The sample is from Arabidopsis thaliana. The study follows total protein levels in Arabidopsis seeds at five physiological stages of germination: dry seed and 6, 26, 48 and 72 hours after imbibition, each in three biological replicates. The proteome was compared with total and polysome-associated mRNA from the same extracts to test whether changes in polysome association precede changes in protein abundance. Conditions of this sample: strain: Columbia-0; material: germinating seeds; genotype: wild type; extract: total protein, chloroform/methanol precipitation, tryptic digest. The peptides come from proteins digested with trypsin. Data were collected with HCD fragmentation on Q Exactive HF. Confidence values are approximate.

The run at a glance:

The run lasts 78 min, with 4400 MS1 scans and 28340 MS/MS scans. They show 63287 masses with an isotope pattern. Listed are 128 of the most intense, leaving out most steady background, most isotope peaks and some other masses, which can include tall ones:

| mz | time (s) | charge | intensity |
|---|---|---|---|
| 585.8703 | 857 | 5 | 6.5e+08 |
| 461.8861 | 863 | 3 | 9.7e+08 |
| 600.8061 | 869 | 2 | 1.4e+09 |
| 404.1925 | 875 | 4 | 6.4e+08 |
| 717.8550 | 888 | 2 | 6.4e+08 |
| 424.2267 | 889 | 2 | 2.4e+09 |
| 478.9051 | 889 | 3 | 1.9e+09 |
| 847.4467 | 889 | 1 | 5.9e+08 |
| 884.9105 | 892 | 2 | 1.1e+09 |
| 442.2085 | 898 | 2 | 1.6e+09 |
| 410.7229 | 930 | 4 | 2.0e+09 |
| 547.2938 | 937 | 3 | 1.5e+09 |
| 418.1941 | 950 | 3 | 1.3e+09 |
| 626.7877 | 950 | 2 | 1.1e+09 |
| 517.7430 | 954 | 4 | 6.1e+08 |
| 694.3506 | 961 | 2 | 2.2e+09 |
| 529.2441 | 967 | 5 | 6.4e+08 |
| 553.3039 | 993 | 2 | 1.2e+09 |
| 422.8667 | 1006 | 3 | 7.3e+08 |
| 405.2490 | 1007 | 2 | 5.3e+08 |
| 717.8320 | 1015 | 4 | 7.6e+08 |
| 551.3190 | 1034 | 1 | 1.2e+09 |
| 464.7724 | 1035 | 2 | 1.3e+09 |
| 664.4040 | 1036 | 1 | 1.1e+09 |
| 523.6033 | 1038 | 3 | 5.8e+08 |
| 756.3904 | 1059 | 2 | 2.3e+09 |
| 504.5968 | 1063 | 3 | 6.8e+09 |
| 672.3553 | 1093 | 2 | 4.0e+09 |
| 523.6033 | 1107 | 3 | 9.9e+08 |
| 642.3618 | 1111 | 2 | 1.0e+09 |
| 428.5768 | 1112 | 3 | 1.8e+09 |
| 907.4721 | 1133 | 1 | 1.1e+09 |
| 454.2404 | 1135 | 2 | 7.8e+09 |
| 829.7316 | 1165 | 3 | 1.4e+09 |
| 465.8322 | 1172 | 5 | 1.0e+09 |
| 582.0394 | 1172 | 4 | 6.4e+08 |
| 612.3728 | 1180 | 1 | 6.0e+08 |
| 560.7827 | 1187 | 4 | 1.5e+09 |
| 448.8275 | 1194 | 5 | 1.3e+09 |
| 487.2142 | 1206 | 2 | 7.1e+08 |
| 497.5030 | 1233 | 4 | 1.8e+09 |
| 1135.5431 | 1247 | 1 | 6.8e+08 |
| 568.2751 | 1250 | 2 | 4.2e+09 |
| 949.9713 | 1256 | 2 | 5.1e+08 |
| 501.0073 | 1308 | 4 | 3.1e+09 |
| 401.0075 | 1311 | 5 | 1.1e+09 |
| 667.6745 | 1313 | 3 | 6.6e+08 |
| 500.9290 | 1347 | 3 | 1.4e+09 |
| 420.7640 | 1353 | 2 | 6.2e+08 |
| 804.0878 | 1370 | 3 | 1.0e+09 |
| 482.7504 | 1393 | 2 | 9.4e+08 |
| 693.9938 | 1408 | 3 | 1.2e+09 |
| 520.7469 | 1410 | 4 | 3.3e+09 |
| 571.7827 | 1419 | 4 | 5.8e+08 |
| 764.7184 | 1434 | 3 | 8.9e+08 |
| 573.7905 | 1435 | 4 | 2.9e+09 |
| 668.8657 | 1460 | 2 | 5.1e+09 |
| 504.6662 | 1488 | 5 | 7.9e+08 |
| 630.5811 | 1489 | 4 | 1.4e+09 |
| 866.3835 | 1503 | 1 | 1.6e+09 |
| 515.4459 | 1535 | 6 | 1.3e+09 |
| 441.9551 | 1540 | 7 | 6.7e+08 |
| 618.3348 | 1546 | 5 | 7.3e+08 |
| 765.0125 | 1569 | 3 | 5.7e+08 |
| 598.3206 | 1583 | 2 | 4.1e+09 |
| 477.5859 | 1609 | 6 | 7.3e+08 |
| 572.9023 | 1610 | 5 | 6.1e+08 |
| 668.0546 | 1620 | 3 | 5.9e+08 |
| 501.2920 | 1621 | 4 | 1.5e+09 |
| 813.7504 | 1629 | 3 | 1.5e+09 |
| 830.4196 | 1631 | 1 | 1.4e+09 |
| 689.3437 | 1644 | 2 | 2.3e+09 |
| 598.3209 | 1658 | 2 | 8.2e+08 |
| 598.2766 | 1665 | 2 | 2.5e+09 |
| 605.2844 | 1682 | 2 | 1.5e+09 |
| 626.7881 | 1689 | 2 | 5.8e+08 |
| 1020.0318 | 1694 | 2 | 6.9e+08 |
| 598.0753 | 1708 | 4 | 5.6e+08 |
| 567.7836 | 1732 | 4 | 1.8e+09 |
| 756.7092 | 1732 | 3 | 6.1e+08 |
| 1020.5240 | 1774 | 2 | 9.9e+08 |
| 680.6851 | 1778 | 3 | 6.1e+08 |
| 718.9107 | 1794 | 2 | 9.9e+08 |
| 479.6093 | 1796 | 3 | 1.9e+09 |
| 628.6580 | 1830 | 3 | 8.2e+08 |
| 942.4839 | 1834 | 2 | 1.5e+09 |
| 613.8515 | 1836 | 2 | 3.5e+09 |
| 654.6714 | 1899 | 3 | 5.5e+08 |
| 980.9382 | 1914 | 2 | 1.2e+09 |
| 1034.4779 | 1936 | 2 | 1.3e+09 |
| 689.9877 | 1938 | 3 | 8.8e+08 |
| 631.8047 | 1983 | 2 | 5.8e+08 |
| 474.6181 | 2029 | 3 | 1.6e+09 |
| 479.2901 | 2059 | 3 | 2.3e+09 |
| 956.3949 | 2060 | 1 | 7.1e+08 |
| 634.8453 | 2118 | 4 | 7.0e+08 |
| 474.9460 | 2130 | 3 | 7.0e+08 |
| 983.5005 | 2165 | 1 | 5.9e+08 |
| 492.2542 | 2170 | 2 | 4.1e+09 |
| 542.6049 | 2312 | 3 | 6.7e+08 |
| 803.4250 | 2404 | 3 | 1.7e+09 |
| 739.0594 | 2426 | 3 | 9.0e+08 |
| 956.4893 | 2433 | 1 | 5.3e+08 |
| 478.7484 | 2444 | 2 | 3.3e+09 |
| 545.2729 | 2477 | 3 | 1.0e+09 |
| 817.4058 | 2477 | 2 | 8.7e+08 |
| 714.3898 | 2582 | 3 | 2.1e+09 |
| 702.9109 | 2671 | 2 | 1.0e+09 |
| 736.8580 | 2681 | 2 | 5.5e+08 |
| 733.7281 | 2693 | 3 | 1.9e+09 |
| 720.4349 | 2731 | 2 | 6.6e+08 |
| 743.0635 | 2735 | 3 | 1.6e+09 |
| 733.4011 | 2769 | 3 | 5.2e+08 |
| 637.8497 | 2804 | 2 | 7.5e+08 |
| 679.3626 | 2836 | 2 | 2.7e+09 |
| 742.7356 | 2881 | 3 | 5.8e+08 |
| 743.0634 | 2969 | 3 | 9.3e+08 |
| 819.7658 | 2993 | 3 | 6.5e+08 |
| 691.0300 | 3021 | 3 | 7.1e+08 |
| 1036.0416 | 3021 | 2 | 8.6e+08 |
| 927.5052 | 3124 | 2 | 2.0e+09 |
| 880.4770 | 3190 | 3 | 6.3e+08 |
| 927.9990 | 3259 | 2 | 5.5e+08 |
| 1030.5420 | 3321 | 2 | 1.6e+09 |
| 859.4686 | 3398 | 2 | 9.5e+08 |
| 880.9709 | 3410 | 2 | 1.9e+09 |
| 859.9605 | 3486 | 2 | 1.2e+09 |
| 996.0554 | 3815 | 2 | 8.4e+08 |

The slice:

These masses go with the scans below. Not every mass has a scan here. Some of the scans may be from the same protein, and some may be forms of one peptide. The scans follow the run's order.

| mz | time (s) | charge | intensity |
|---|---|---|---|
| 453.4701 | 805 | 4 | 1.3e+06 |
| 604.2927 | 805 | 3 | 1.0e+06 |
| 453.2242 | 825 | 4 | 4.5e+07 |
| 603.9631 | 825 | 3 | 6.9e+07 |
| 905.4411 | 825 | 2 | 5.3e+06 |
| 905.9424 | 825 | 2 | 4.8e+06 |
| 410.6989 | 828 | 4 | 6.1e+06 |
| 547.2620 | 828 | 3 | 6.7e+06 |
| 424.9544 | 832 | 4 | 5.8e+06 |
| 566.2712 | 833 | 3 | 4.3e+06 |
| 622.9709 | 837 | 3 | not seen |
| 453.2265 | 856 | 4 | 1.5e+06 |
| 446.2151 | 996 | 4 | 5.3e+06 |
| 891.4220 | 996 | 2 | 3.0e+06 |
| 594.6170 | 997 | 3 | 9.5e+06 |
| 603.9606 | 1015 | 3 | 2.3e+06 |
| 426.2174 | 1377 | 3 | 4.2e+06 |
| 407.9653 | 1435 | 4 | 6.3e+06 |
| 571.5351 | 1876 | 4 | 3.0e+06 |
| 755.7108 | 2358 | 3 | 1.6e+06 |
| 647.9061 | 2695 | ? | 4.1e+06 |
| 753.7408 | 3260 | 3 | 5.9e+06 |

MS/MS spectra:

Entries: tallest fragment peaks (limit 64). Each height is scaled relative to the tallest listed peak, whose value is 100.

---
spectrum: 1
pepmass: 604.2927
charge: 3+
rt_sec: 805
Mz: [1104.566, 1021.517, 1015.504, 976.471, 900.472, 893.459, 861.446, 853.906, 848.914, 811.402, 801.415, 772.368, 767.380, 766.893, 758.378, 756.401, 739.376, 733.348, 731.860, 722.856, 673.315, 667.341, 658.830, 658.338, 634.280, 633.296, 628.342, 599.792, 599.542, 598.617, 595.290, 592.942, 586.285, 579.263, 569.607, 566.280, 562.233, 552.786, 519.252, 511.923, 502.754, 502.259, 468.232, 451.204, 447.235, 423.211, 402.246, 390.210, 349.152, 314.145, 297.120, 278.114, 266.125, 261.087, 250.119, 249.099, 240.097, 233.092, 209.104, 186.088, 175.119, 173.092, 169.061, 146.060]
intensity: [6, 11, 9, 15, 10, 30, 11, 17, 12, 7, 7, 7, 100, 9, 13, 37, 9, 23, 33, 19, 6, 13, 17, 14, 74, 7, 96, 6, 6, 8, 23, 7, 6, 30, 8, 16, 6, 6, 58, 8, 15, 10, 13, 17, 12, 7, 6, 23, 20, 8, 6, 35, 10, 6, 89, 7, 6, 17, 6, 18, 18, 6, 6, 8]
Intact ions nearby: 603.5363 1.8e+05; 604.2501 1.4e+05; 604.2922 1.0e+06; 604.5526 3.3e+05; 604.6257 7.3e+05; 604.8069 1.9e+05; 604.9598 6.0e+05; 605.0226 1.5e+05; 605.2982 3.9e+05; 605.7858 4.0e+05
Ion assignments:
175.119: y1
250.119: a2
261.087: b2-NH3
278.114: b2
349.152: b3
390.210: y4
511.923: y14+++
519.252: y5
552.786: y10++
566.280: y15+++
598.617: prec-NH3+++
634.280: y6
658.338: y12-H2O++
658.830: y12-NH3++
667.341: y12++
722.856: y13-H2O++
731.860: y13++
733.348: y7
758.378: y14-H2O++
767.380: y14++
848.914: y15++
861.446: y8
976.471: y9
1104.566: y10
Peptide: NYAEQTKDKVN(+0.98)EGASR
Certainty: 0.99
Protein: At5g44310 (At5g44310, Q6NMC2)

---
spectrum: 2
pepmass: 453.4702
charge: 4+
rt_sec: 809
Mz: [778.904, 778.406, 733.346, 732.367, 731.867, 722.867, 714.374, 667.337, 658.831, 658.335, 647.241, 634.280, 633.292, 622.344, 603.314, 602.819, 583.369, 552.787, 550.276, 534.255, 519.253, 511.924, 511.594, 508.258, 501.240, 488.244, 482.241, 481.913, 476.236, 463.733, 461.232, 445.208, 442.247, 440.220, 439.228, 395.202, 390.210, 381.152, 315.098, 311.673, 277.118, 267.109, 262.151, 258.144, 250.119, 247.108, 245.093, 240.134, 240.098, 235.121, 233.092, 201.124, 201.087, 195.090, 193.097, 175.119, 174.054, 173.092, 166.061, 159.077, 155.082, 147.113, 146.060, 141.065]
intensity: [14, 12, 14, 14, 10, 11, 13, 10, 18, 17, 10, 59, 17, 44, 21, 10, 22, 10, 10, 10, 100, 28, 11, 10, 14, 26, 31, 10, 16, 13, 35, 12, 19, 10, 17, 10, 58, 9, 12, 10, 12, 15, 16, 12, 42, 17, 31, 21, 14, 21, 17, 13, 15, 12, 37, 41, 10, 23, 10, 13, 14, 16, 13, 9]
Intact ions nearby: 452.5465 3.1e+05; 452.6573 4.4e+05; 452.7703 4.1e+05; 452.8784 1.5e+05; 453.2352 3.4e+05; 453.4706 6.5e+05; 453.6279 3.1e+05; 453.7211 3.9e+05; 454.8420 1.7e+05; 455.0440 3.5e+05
Same neutral mass as scan 1, in a different charge state and at about the same time. Recurring here: scan 1's y4, y5, y6, y7, y10++, y12++, y13++ and y14+++.
Ion assignments:
141.065: internal-AS-H2O
159.077: internal-AS
173.092: internal-AE-CO
175.119: y1
201.087: internal-AE
250.119: a2
262.151: y2
390.210: y4
488.244: y13+++
501.240: y5-H2O
511.924: y14+++
519.253: y5
552.787: y10++
603.314: y11++
634.280: y6
658.335: y12-H2O++
658.831: y12-NH3++
667.337: y12++
731.867: y13++
732.367: y13++ isotope
733.346: y7
Peptide: NYAEQTKDKVN(+0.98)EGASR
Certainty: 0.95
Protein: At5g44310 (At5g44310, Q6NMC2)

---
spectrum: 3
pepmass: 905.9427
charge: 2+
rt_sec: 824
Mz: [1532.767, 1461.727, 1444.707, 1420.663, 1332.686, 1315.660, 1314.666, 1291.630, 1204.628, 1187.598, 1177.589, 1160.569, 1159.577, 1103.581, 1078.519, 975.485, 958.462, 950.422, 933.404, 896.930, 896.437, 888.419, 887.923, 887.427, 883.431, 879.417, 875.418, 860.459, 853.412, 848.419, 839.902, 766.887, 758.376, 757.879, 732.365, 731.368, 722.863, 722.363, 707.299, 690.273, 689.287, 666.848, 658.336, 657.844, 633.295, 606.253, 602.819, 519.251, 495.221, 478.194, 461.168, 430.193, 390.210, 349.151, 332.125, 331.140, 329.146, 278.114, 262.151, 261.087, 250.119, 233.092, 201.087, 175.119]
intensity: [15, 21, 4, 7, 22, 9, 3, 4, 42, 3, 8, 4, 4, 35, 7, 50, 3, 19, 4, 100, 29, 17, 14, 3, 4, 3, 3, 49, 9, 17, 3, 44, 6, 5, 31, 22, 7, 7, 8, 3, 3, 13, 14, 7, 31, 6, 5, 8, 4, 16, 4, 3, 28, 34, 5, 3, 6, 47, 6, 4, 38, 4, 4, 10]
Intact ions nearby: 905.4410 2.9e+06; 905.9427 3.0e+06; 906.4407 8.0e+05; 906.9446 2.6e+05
Ion assignments:
175.119: y1
201.087: internal-AE
250.119: a2
261.087: b2-NH3
262.151: y2
278.114: b2
329.146: internal-AEQ
331.140: b3-H2O
332.125: b3-NH3
349.151: b3
390.210: y4
430.193: internal-AEQT
461.168: b4-NH3
478.194: b4
519.251: y5
602.819: y11++
606.253: b5
633.295: y6
657.844: y12-H2O++
658.336: y12-NH3++
666.848: y12++
689.287: b6-H2O
690.273: b6-NH3
707.299: b6
722.363: y13-H2O++
722.863: y13-H2O++ isotope
731.368: y13++
732.365: y7
757.879: y14-H2O++
758.376: y14-NH3++
766.887: y14++
839.902: y15-NH3++
848.419: y15++
860.459: y8
896.437: prec-H2O++
896.930: prec-NH3++
933.404: b8-NH3
950.422: b8
958.462: y9-NH3
975.485: y9
1078.519: b9
1103.581: y10
1159.577: b10-H2O
1160.569: b10-NH3
1177.589: b10
1187.598: y11-NH3
1204.628: y11
1291.630: b11
1314.666: y12-H2O
1315.660: y12-NH3
1332.686: y12
1420.663: b12
1444.707: y13-NH3
1461.727: y13
1532.767: y14
Peptide: NYAEQTKDKVNEGASR via the M+1 peak
Certainty: 0.99
Protein: At5g44310 (At5g44310, Q6NMC2)

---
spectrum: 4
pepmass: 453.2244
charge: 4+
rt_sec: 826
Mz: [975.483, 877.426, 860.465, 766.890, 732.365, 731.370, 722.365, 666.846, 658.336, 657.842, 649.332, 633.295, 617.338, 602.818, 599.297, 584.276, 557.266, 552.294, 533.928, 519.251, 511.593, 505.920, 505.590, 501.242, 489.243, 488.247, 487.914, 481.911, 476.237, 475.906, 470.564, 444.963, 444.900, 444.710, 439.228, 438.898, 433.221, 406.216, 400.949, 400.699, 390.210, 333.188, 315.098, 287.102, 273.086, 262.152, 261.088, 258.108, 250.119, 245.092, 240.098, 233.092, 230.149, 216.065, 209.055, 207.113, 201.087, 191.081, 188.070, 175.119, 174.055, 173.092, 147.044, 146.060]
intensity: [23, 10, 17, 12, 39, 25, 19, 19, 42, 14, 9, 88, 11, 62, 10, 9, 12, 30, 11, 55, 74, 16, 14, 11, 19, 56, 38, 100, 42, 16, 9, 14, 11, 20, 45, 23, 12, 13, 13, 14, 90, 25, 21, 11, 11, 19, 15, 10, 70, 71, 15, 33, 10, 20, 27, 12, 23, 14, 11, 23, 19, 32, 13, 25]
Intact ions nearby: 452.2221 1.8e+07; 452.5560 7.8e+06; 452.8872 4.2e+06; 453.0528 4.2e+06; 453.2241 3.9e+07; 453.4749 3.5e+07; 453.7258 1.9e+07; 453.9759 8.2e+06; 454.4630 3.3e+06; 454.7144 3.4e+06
Against scan 2, this peptide measures about 0.98 Da lighter. Shared peaks include that scan's y1, y2, y4 and y5. Shifted by that mass, divided by the ion's charge: scan 2's y6 to 633.295, y7 to 732.365, y10++ to 552.294, y11++ to 602.818, y12++ to 666.846.
Ion assignments:
173.092: internal-AE-CO
175.119: y1
201.087: internal-AE
230.149: internal-TK
240.098: internal-EQ-H2O
250.119: a2
258.108: internal-EQ
261.088: b2-NH3
262.152: y2
333.188: y3
390.210: y4
444.900: y12+++
487.914: y13+++
488.247: y9++
501.242: y5-H2O
511.593: y14+++
519.251: y5
552.294: y10++
602.818: y11++
633.295: y6
657.842: y12-H2O++
658.336: y12-NH3++
666.846: y12++
722.365: y13-H2O++
731.370: y13++
732.365: y7
766.890: y14++
860.465: y8
975.483: y9
Peptide: NYAEQTKDKVNEGASR
Certainty: 0.99
Protein: At5g44310 (At5g44310, Q6NMC2)

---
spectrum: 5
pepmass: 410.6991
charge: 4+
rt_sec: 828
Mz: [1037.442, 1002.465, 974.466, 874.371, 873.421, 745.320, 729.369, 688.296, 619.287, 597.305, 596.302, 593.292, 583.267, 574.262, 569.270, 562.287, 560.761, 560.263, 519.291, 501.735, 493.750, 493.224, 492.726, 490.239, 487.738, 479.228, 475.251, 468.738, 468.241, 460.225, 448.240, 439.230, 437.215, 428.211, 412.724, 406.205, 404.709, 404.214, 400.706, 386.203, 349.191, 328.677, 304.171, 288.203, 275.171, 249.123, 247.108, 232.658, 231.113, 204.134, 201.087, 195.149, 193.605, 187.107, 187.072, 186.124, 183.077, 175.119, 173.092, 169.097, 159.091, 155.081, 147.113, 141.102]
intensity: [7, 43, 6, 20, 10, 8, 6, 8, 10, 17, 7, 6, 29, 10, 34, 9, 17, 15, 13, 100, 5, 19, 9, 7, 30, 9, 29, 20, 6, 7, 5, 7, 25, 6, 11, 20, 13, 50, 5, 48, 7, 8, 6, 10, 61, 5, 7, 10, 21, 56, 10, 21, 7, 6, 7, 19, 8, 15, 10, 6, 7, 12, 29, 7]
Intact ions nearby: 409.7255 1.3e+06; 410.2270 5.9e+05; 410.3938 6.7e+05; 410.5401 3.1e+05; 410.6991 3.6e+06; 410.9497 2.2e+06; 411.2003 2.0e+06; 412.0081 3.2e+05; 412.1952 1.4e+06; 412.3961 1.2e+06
Ion assignments:
147.113: y1
159.091: W immonium
173.092: internal-AE-CO
183.077: internal-AE-H2O
186.124: y2-H2O
187.072: internal-GE
187.107: y2-NH3
193.605: y4-H2O++
201.087: internal-AE
204.134: y2
275.171: y3
386.203: y4-H2O
404.214: y4
428.211: b7-H2O++
437.215: b7++
475.251: y5
492.726: b8-H2O++
493.224: b8-NH3++
501.735: b8++
574.262: b9-H2O++
583.267: b9++
729.369: b5
873.421: b7
974.466: a8
1002.465: b8
Peptide: KWREESGEYAEAGK
Certainty: 0.99
Protein: At5g44310 (At5g44310, Q6NMC2)
Probable co-eluting peptide: FRGEEKAPAHLGSSR, 4+, precursor 411.22. Ions: y1 175.119, y4 406.205, b4 490.239, y5 519.291, b5 619.287

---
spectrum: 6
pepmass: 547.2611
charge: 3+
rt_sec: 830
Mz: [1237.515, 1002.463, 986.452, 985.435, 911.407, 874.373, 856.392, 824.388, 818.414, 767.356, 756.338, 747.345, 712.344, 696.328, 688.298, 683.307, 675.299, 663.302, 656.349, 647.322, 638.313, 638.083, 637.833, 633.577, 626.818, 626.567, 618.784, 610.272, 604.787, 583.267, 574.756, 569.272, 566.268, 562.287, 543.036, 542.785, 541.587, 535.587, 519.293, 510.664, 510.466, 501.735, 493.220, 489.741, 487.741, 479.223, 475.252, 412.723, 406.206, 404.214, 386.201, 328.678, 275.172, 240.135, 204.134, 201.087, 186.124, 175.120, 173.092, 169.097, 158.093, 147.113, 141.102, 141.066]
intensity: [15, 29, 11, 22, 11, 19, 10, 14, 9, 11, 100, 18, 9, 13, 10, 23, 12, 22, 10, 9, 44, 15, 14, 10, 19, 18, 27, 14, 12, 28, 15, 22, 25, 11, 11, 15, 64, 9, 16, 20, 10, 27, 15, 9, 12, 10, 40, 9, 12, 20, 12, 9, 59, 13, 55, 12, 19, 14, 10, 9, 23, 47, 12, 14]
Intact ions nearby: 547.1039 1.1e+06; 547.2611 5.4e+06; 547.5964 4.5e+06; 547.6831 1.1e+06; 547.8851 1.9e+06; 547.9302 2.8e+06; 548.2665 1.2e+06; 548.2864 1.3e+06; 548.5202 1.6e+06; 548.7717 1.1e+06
Same neutral mass as scan 5, in a different charge state and at about the same time. The peaks in common include scan 5's b8, b8++, b9++, y1, y2, y3, y4 and y5.
Ion assignments:
147.113: y1
158.093: b2++
173.092: internal-AE-CO
186.124: y2-H2O
201.087: internal-AE
204.134: y2
275.172: y3
386.201: y4-H2O
404.214: y4
475.252: y5
493.220: b8-NH3++
501.735: b8++
541.587: prec-NH3+++
574.756: b9-NH3++
583.267: b9++
610.272: b10-NH3++
618.784: b10++
638.313: y6
663.302: y12++
683.307: b11++
712.344: b5-NH3
756.338: y13++
767.356: y7
856.392: b7-NH3
911.407: y9
985.435: b8-NH3
1002.463: b8
Peptide: KWREESGEYAEAGK
Certainty: 0.99
Protein: At5g44310 (At5g44310, Q6NMC2)

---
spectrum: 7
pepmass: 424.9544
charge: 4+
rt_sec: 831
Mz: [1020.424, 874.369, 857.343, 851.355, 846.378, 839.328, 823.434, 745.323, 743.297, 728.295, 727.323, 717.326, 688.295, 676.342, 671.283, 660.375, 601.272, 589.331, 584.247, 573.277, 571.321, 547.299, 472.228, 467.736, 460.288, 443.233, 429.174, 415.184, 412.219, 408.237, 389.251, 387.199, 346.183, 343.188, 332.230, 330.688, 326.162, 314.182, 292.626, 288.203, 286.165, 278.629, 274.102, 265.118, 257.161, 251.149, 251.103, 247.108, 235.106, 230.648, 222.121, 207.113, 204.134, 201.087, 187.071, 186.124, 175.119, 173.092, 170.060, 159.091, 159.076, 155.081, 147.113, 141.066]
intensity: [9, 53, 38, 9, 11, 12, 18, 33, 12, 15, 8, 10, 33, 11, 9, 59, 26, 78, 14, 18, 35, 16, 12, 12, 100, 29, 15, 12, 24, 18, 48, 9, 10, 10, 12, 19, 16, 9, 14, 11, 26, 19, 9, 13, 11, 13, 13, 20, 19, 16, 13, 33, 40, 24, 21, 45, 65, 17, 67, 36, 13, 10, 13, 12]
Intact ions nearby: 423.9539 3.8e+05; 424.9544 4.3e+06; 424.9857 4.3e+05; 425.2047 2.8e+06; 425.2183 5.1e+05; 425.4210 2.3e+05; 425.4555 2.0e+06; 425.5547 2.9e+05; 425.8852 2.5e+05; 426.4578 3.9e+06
Ion assignments:
147.113: y1
159.076: internal-GE-CO
159.091: W immonium
173.092: internal-AE-CO
186.124: y2-H2O
187.071: internal-GE
201.087: internal-AE
204.134: y2
207.113: internal-YA-CO
230.648: y5++
235.106: internal-YA
257.161: internal-AGK
274.102: internal-ESG
286.165: y6-H2O++
292.626: b4-NH3++
314.182: internal-AGKG
326.162: b2-NH3
330.688: y7++
332.230: y3
343.188: b2
389.251: y4
412.219: y8++
429.174: b7-NH3++
460.288: y5
467.736: y9-H2O++
472.228: b3
571.321: y6-H2O
573.277: a4
584.247: b4-NH3
589.331: y6
601.272: b4
660.375: y7
671.283: b5-NH3
727.323: b6-H2O
728.295: b6-NH3
745.323: b6
823.434: y8
846.378: a7
857.343: b7-NH3
874.369: b7
Peptide: WREESGEYAEAGKGK
Certainty: 0.99
Protein: At5g44310 (At5g44310, Q6NMC2)

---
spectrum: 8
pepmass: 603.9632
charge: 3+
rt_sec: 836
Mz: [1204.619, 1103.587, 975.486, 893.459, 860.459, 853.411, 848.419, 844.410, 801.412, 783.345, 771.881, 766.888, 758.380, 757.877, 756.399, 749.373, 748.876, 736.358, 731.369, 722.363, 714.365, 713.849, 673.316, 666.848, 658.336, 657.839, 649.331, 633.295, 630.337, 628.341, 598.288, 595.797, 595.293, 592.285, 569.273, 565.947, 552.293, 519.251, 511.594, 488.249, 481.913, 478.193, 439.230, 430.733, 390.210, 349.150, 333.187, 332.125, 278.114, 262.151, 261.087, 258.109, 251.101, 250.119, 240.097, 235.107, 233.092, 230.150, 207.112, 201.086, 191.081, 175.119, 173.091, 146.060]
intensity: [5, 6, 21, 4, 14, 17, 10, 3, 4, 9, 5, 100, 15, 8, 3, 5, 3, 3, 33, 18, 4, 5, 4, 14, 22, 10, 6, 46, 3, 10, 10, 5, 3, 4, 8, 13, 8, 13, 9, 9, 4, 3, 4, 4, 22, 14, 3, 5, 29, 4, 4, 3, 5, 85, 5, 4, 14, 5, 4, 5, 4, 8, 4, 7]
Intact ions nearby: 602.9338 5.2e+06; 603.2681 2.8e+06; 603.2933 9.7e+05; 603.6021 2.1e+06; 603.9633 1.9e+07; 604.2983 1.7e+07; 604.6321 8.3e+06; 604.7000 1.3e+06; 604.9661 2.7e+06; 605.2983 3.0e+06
The same neutral mass as scan 4, in a different charge state and at about the same time. Recurring here: that scan's y8, y9, y9++, y10++, y12++, y13++, y14++ and y14+++.
Ion assignments:
173.091: internal-AE-CO
175.119: y1
201.086: internal-AE
207.112: internal-YA-CO
230.150: internal-TK
235.107: internal-YA
240.097: internal-EQ-H2O
250.119: a2
258.109: internal-EQ
261.087: b2-NH3
262.151: y2
278.114: b2
332.125: b3-NH3
333.187: y3
349.150: b3
390.210: y4
430.733: y8++
478.193: b4
488.249: y9++
511.594: y14+++
519.251: y5
552.293: y10++
565.947: y15+++
598.288: prec-NH3+++
633.295: y6
657.839: y12-H2O++
658.336: y12-NH3++
666.848: y12++
722.363: y13-H2O++
731.369: y13++
757.877: y14-H2O++
758.380: y14-NH3++
766.888: y14++
848.419: y15++
860.459: y8
975.486: y9
1103.587: y10
1204.619: y11
Peptide: NYAEQTKDKVNEGASR
Certainty: 0.99
Protein: At5g44310 (At5g44310, Q6NMC2)

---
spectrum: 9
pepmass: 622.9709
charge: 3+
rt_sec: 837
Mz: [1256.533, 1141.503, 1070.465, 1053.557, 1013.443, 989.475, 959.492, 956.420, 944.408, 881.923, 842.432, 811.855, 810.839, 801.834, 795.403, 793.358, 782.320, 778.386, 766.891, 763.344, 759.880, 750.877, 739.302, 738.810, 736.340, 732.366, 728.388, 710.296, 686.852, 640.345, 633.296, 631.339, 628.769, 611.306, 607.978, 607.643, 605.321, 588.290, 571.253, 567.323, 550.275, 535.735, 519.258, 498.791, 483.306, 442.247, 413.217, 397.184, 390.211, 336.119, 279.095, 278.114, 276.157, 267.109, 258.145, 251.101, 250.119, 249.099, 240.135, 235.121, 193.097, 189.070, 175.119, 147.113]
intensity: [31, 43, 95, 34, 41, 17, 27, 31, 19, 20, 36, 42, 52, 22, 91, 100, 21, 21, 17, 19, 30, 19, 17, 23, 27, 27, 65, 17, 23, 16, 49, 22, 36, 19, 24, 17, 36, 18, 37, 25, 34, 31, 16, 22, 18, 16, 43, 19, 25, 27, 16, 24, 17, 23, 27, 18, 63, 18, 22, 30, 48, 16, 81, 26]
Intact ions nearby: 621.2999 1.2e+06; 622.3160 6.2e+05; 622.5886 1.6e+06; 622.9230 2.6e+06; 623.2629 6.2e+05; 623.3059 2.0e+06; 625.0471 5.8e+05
Ion assignments:
175.119: y1
250.119: a2
278.114: b2
390.211: y4
519.258: y5
631.339: y11++
633.296: y6
686.852: y12-NH3++
732.366: y7
750.877: y13-H2O++
759.880: y13++
795.403: y14++
Peptide: NYAEQTK(+57.02)DKVNEGASR
Certainty: 0.35
Runners-up: NYAEQTKDK(+57.02)VNEGASR, 0.35; NYAEQTKD(+57.02)KVNEGASR, 0.05; something else, 0.25
The fragments leave the site open.
Protein: At5g44310 (At5g44310, Q6NMC2), if the peptide is right

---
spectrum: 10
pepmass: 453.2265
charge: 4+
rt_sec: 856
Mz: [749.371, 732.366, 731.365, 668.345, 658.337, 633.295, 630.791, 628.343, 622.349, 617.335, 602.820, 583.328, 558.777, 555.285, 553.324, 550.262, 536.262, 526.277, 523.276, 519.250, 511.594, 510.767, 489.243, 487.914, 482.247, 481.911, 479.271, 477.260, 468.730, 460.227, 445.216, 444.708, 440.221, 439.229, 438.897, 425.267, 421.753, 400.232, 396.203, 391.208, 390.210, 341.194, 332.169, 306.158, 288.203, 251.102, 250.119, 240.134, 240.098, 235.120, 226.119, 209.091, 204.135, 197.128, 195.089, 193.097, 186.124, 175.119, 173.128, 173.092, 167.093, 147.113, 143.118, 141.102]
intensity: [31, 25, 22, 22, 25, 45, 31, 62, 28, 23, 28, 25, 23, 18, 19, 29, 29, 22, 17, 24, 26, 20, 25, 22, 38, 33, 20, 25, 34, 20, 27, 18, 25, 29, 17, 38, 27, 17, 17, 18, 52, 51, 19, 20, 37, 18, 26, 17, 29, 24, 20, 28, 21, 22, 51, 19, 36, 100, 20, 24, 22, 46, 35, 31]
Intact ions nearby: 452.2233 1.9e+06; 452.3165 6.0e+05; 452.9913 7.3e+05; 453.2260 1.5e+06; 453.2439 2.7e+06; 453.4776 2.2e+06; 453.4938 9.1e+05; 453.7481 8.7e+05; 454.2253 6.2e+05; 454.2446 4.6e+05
Same precursor as scan 4. Recurring here: scan 4's y4, y5, y6, y7, y11++, y13++, y13+++ and y14+++.
Ion assignments:
175.119: y1
250.119: a2
390.210: y4
487.914: y13+++
511.594: y14+++
519.250: y5
602.820: y11++
633.295: y6
658.337: y12-NH3++
731.365: y13++
732.366: y7
Peptide: NYAEQTKDKVNEGASR
Certainty: 0.85
Runners-up: DYAEQTKNKVNEGASR, 0.15
Another sequence also explains some of the peaks.
Protein: At5g44310 (At5g44310, Q6NMC2)
Probable co-eluting peptide: NKPHVNVGTIGHVDHGK, 4+, precursor 452.99. Ions: y1 147.113, y2 204.135, y3 341.194, b4 477.260, y5 555.285, y7 749.371

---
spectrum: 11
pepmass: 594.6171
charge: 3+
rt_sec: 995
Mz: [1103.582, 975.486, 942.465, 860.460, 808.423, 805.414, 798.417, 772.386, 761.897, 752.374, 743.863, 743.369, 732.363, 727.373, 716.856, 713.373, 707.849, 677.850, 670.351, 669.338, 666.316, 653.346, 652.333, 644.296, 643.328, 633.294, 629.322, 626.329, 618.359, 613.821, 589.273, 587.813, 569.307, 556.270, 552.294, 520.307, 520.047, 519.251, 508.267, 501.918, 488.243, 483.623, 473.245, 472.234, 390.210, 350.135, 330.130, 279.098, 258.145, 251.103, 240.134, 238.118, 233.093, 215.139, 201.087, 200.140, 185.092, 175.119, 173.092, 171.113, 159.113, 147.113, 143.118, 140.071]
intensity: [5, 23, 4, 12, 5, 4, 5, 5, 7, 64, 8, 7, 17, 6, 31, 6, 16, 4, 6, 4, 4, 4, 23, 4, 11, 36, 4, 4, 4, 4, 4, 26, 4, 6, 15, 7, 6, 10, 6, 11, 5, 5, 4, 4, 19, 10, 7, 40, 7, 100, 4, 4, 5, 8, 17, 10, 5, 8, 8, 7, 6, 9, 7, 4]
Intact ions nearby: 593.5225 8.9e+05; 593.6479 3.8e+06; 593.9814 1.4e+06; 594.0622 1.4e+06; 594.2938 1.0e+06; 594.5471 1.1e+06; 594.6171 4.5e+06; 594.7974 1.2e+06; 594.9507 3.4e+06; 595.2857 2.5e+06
Ion assignments:
173.092: internal-AE-CO
175.119: y1
200.140: internal-AK
201.087: internal-AE
251.103: a2
279.098: b2
330.130: internal-AEE
350.135: b3
390.210: y4
488.243: y9++
501.918: y14+++
519.251: y5
552.294: y10++
556.270: y15+++
587.813: y11++
633.294: y6
643.328: y12-H2O++
652.333: y12++
707.849: y13-H2O++
716.856: y13++
732.363: y7
743.369: y14-H2O++
743.863: y14-NH3++
752.374: y14++
860.460: y8
975.486: y9
1103.582: y10
Peptide: DYAEEAKDKVNEGASR
Certainty: 0.99
Protein: At5g44310 (At5g44310, Q6NMC2)

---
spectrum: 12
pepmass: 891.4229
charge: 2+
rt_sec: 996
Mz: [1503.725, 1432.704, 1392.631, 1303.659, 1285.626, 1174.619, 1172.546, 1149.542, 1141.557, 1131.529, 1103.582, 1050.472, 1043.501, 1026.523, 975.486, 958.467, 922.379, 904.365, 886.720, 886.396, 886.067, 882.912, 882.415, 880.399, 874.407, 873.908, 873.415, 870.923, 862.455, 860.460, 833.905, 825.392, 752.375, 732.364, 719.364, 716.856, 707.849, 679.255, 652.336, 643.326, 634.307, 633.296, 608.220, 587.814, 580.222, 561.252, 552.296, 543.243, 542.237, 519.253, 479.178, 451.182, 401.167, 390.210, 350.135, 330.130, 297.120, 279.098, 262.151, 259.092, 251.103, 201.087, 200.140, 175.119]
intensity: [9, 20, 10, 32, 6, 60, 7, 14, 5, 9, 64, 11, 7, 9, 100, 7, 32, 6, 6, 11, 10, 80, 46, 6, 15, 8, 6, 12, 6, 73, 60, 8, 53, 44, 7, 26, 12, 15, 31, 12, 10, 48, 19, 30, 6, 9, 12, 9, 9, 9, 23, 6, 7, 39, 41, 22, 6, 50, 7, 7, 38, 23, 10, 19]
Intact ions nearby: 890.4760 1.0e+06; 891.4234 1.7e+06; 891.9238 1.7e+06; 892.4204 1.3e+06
The same neutral mass as scan 11, at another charge and at about the same time. The peaks in common include that scan's y8, y9, y10, y10++, y11++, y12++, y13++ and y14++.
Ion assignments:
175.119: y1
200.140: internal-AK
201.087: internal-AE
251.103: a2
259.092: internal-EE
262.151: y2
279.098: b2
330.130: internal-AEE
350.135: b3
390.210: y4
401.167: internal-AEEA
451.182: a4
479.178: b4
519.253: y5
552.296: y10++
580.222: a5
587.814: y11++
608.220: b5
633.296: y6
643.326: y12-H2O++
652.336: y12++
679.255: b6
707.849: y13-H2O++
716.856: y13++
732.364: y7
752.375: y14++
825.392: y15-NH3++
833.905: y15++
860.460: y8
882.415: prec-H2O++
882.912: prec-NH3++
904.365: b8-H2O
922.379: b8
958.467: y9-NH3
975.486: y9
1050.472: b9
1103.582: y10
1131.529: b10-H2O
1149.542: b10
1174.619: y11
1303.659: y12
1392.631: b12
1432.704: y13
Peptide: DYAEEAKDKVNEGASR
Certainty: 0.99
Protein: At5g44310 (At5g44310, Q6NMC2)

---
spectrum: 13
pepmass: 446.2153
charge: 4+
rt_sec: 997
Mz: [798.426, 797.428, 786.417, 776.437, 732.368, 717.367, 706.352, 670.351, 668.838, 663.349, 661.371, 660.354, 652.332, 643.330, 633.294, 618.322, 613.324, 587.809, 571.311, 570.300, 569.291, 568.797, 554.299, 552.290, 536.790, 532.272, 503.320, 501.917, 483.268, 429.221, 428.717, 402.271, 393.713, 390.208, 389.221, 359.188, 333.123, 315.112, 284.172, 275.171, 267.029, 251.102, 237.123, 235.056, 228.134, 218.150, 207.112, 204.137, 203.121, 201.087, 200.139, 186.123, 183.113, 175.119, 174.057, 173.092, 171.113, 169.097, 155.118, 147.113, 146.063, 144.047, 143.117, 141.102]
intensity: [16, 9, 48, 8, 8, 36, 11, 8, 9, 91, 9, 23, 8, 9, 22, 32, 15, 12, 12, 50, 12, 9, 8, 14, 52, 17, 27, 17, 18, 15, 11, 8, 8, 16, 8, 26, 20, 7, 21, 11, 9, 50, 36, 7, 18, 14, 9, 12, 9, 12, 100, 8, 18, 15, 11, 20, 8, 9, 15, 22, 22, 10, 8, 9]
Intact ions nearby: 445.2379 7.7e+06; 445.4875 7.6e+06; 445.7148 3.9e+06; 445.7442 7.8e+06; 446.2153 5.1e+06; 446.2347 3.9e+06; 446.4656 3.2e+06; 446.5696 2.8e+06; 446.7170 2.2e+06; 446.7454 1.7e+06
The same neutral mass as scan 12, at another charge and at about the same time. The peaks in common include that scan's y1, y4, y6, y7, y10++, y11++ and y12++.
Ion assignments:
175.119: y1
251.102: a2
390.208: y4
501.917: y14+++
552.290: y10++
587.809: y11++
633.294: y6
643.330: y12-H2O++
652.332: y12++
732.368: y7
Peptide: DYAEEAKDKVNEGASR
Certainty: 0.90
Protein: At5g44310 (At5g44310, Q6NMC2)

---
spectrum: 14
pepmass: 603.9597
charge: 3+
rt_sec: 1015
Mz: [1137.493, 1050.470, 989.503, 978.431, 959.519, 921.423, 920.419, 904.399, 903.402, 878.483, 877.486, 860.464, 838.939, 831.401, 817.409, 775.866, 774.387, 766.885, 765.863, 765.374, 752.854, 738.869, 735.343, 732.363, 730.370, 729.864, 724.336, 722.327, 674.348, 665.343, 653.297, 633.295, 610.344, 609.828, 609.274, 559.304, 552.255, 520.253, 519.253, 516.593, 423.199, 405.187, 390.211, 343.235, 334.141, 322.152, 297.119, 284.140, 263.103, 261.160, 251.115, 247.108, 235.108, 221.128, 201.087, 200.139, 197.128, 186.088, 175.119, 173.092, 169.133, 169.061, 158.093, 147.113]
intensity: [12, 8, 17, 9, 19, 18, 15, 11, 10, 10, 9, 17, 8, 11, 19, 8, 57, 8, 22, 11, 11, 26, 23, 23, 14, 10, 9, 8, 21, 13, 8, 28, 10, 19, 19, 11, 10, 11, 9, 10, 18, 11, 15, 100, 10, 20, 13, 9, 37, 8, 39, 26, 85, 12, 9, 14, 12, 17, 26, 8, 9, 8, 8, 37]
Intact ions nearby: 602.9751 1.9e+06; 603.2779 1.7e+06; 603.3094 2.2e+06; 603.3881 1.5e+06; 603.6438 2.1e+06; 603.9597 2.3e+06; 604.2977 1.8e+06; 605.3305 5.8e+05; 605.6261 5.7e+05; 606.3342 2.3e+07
Ion assignments:
158.093: y1-NH3
173.092: internal-AE-CO
175.119: y1
201.087: internal-AE
235.108: a2
263.103: b2
334.141: b3
390.211: y4
516.593: y14+++
519.253: y5
559.304: y10++
609.828: y11++
633.295: y6
665.343: y12-H2O++
674.348: y12++
729.864: y13-H2O++
730.370: y13-H2O++ isotope
732.363: y7
738.869: y13++
765.863: b14-H2O++
774.387: y14++
860.464: y8
989.503: y9
Peptide: DFAEETKEKVNEGASR
Certainty: 0.99
Protein: At5g44310 (At5g44310, Q6NMC2)

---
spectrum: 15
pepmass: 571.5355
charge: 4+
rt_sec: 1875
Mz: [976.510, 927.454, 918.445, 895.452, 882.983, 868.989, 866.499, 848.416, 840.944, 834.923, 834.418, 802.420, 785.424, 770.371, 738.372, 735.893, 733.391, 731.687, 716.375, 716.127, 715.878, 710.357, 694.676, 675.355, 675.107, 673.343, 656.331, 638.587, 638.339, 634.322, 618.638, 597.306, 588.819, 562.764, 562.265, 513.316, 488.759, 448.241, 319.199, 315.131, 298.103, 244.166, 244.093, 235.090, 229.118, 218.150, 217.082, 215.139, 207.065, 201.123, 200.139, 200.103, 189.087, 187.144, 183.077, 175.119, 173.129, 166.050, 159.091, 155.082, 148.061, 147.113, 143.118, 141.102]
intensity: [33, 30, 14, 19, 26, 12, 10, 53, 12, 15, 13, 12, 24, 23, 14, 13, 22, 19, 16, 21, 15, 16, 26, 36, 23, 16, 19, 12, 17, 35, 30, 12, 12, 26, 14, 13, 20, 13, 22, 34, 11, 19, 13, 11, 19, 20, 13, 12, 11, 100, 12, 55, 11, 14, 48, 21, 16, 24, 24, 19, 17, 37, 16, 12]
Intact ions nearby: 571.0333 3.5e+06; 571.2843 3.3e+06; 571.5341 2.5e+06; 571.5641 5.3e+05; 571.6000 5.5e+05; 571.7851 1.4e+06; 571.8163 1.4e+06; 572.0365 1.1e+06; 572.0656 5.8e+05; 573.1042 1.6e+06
Ion assignments:
147.113: y1
159.091: W immonium
183.077: b2-NH3
189.087: internal-DT-CO
200.103: b2
200.139: y2-H2O
201.123: y2-NH3
217.082: internal-DT
218.150: y2
229.118: internal-DI
244.093: internal-QD
298.103: b3-NH3
315.131: b3
319.199: y3
448.241: y4
488.759: y8++
588.819: y10++
618.638: y16+++
634.322: y5
656.331: y17+++
694.676: y18+++
733.391: y6
738.372: y13-CH4SO++
770.371: y13++
802.420: y14-CH4SO++
834.418: y14++
834.923: y14++ isotope
848.416: y7
895.452: y16-CH4SO++
918.445: y16-H2O++
927.454: y16++
976.510: y8
Peptide: AQDIGEKTM(+15.99)DTVKDVWETAK via the M+2 peak
Certainty: 0.99
Protein: At5g44310 (At5g44310, Q6NMC2)

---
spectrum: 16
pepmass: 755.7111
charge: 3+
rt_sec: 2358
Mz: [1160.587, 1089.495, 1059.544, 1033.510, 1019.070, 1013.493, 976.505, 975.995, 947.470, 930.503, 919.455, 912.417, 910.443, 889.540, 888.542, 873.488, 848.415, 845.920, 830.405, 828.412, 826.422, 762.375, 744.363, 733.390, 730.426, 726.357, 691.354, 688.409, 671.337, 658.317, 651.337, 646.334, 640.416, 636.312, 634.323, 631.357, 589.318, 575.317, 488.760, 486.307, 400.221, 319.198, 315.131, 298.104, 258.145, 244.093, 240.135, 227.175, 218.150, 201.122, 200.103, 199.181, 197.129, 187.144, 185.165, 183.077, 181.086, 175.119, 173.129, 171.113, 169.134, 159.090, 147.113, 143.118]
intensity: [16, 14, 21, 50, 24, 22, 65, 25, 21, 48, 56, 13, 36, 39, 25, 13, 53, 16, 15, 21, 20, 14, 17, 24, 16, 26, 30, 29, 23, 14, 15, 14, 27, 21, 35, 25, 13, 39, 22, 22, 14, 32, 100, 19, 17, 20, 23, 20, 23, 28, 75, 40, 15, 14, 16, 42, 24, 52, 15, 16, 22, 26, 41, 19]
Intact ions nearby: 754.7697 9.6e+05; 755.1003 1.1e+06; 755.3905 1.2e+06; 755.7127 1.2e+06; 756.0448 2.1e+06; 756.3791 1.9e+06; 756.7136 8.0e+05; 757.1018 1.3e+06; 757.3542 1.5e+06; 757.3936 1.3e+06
Ion assignments:
143.118: internal-IG-CO
147.113: y1
159.090: W immonium
171.113: internal-IG
183.077: b2-NH3
200.103: b2
201.122: y2-NH3
218.150: y2
240.135: internal-EK-H2O
244.093: internal-QD
258.145: internal-EK
298.104: b3-NH3
315.131: b3
319.198: y3
488.760: y8++
634.323: y5
646.334: y11++
733.390: y6
762.375: y13++
826.422: y14++
830.405: y7-H2O
848.415: y7
910.443: y16-H2O++
919.455: y16++
975.995: y17++
976.505: y8
1033.510: y18++
1089.495: b10
Peptide: AQDIGEKTMDTVKDVWETAK
Certainty: 0.99
Protein: At5g44310 (At5g44310, Q6NMC2)

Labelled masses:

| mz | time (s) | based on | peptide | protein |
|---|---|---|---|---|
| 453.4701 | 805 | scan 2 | NYAEQTKDKVN(+0.98)EGASR | At5g44310 (Q6NMC2) |
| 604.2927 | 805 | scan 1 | NYAEQTKDKVN(+0.98)EGASR | At5g44310 (Q6NMC2) |
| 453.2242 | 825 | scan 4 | NYAEQTKDKVNEGASR | At5g44310 (Q6NMC2) |
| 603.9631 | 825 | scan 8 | NYAEQTKDKVNEGASR | At5g44310 (Q6NMC2) |
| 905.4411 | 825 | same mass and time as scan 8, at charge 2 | NYAEQTKDKVNEGASR | At5g44310 (Q6NMC2) |
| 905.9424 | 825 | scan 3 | NYAEQTKDKVNEGASR via the M+1 peak | At5g44310 (Q6NMC2) |
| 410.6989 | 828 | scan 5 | KWREESGEYAEAGK | At5g44310 (Q6NMC2) |
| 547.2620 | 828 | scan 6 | KWREESGEYAEAGK | At5g44310 (Q6NMC2) |
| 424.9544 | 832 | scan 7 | WREESGEYAEAGKGK | At5g44310 (Q6NMC2) |
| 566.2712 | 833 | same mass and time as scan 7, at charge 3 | WREESGEYAEAGKGK | At5g44310 (Q6NMC2) |
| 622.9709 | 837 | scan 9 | NYAEQTK(+57.02)DKVNEGASR (only a guess) | At5g44310 (Q6NMC2), if the peptide is right |
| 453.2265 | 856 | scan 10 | NYAEQTKDKVNEGASR | At5g44310 (Q6NMC2) |
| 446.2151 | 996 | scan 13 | DYAEEAKDKVNEGASR | At5g44310 (Q6NMC2) |
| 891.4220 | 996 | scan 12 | DYAEEAKDKVNEGASR | At5g44310 (Q6NMC2) |
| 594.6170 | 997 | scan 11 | DYAEEAKDKVNEGASR | At5g44310 (Q6NMC2) |
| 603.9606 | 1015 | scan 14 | DFAEETKEKVNEGASR | At5g44310 (Q6NMC2) |
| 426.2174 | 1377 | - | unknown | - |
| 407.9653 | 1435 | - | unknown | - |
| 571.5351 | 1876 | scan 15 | AQDIGEKTM(+15.99)DTVKDVWETAK via the M+2 peak | At5g44310 (Q6NMC2) |
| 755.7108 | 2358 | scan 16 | AQDIGEKTMDTVKDVWETAK | At5g44310 (Q6NMC2) |
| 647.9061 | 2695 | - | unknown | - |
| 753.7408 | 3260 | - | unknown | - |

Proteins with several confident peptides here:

- Scans 1, 2, 3, 4, 5, 6, 7, 8, 10, 11, 12, 13, 14, 15 and 16: 6 peptides of At5g44310 (At5g44310, Q6NMC2). These scans cover residues 70-85, 146-161, 186-201, 226-241 and 275-294 of its 342 residues. Scan 9 may belong here too.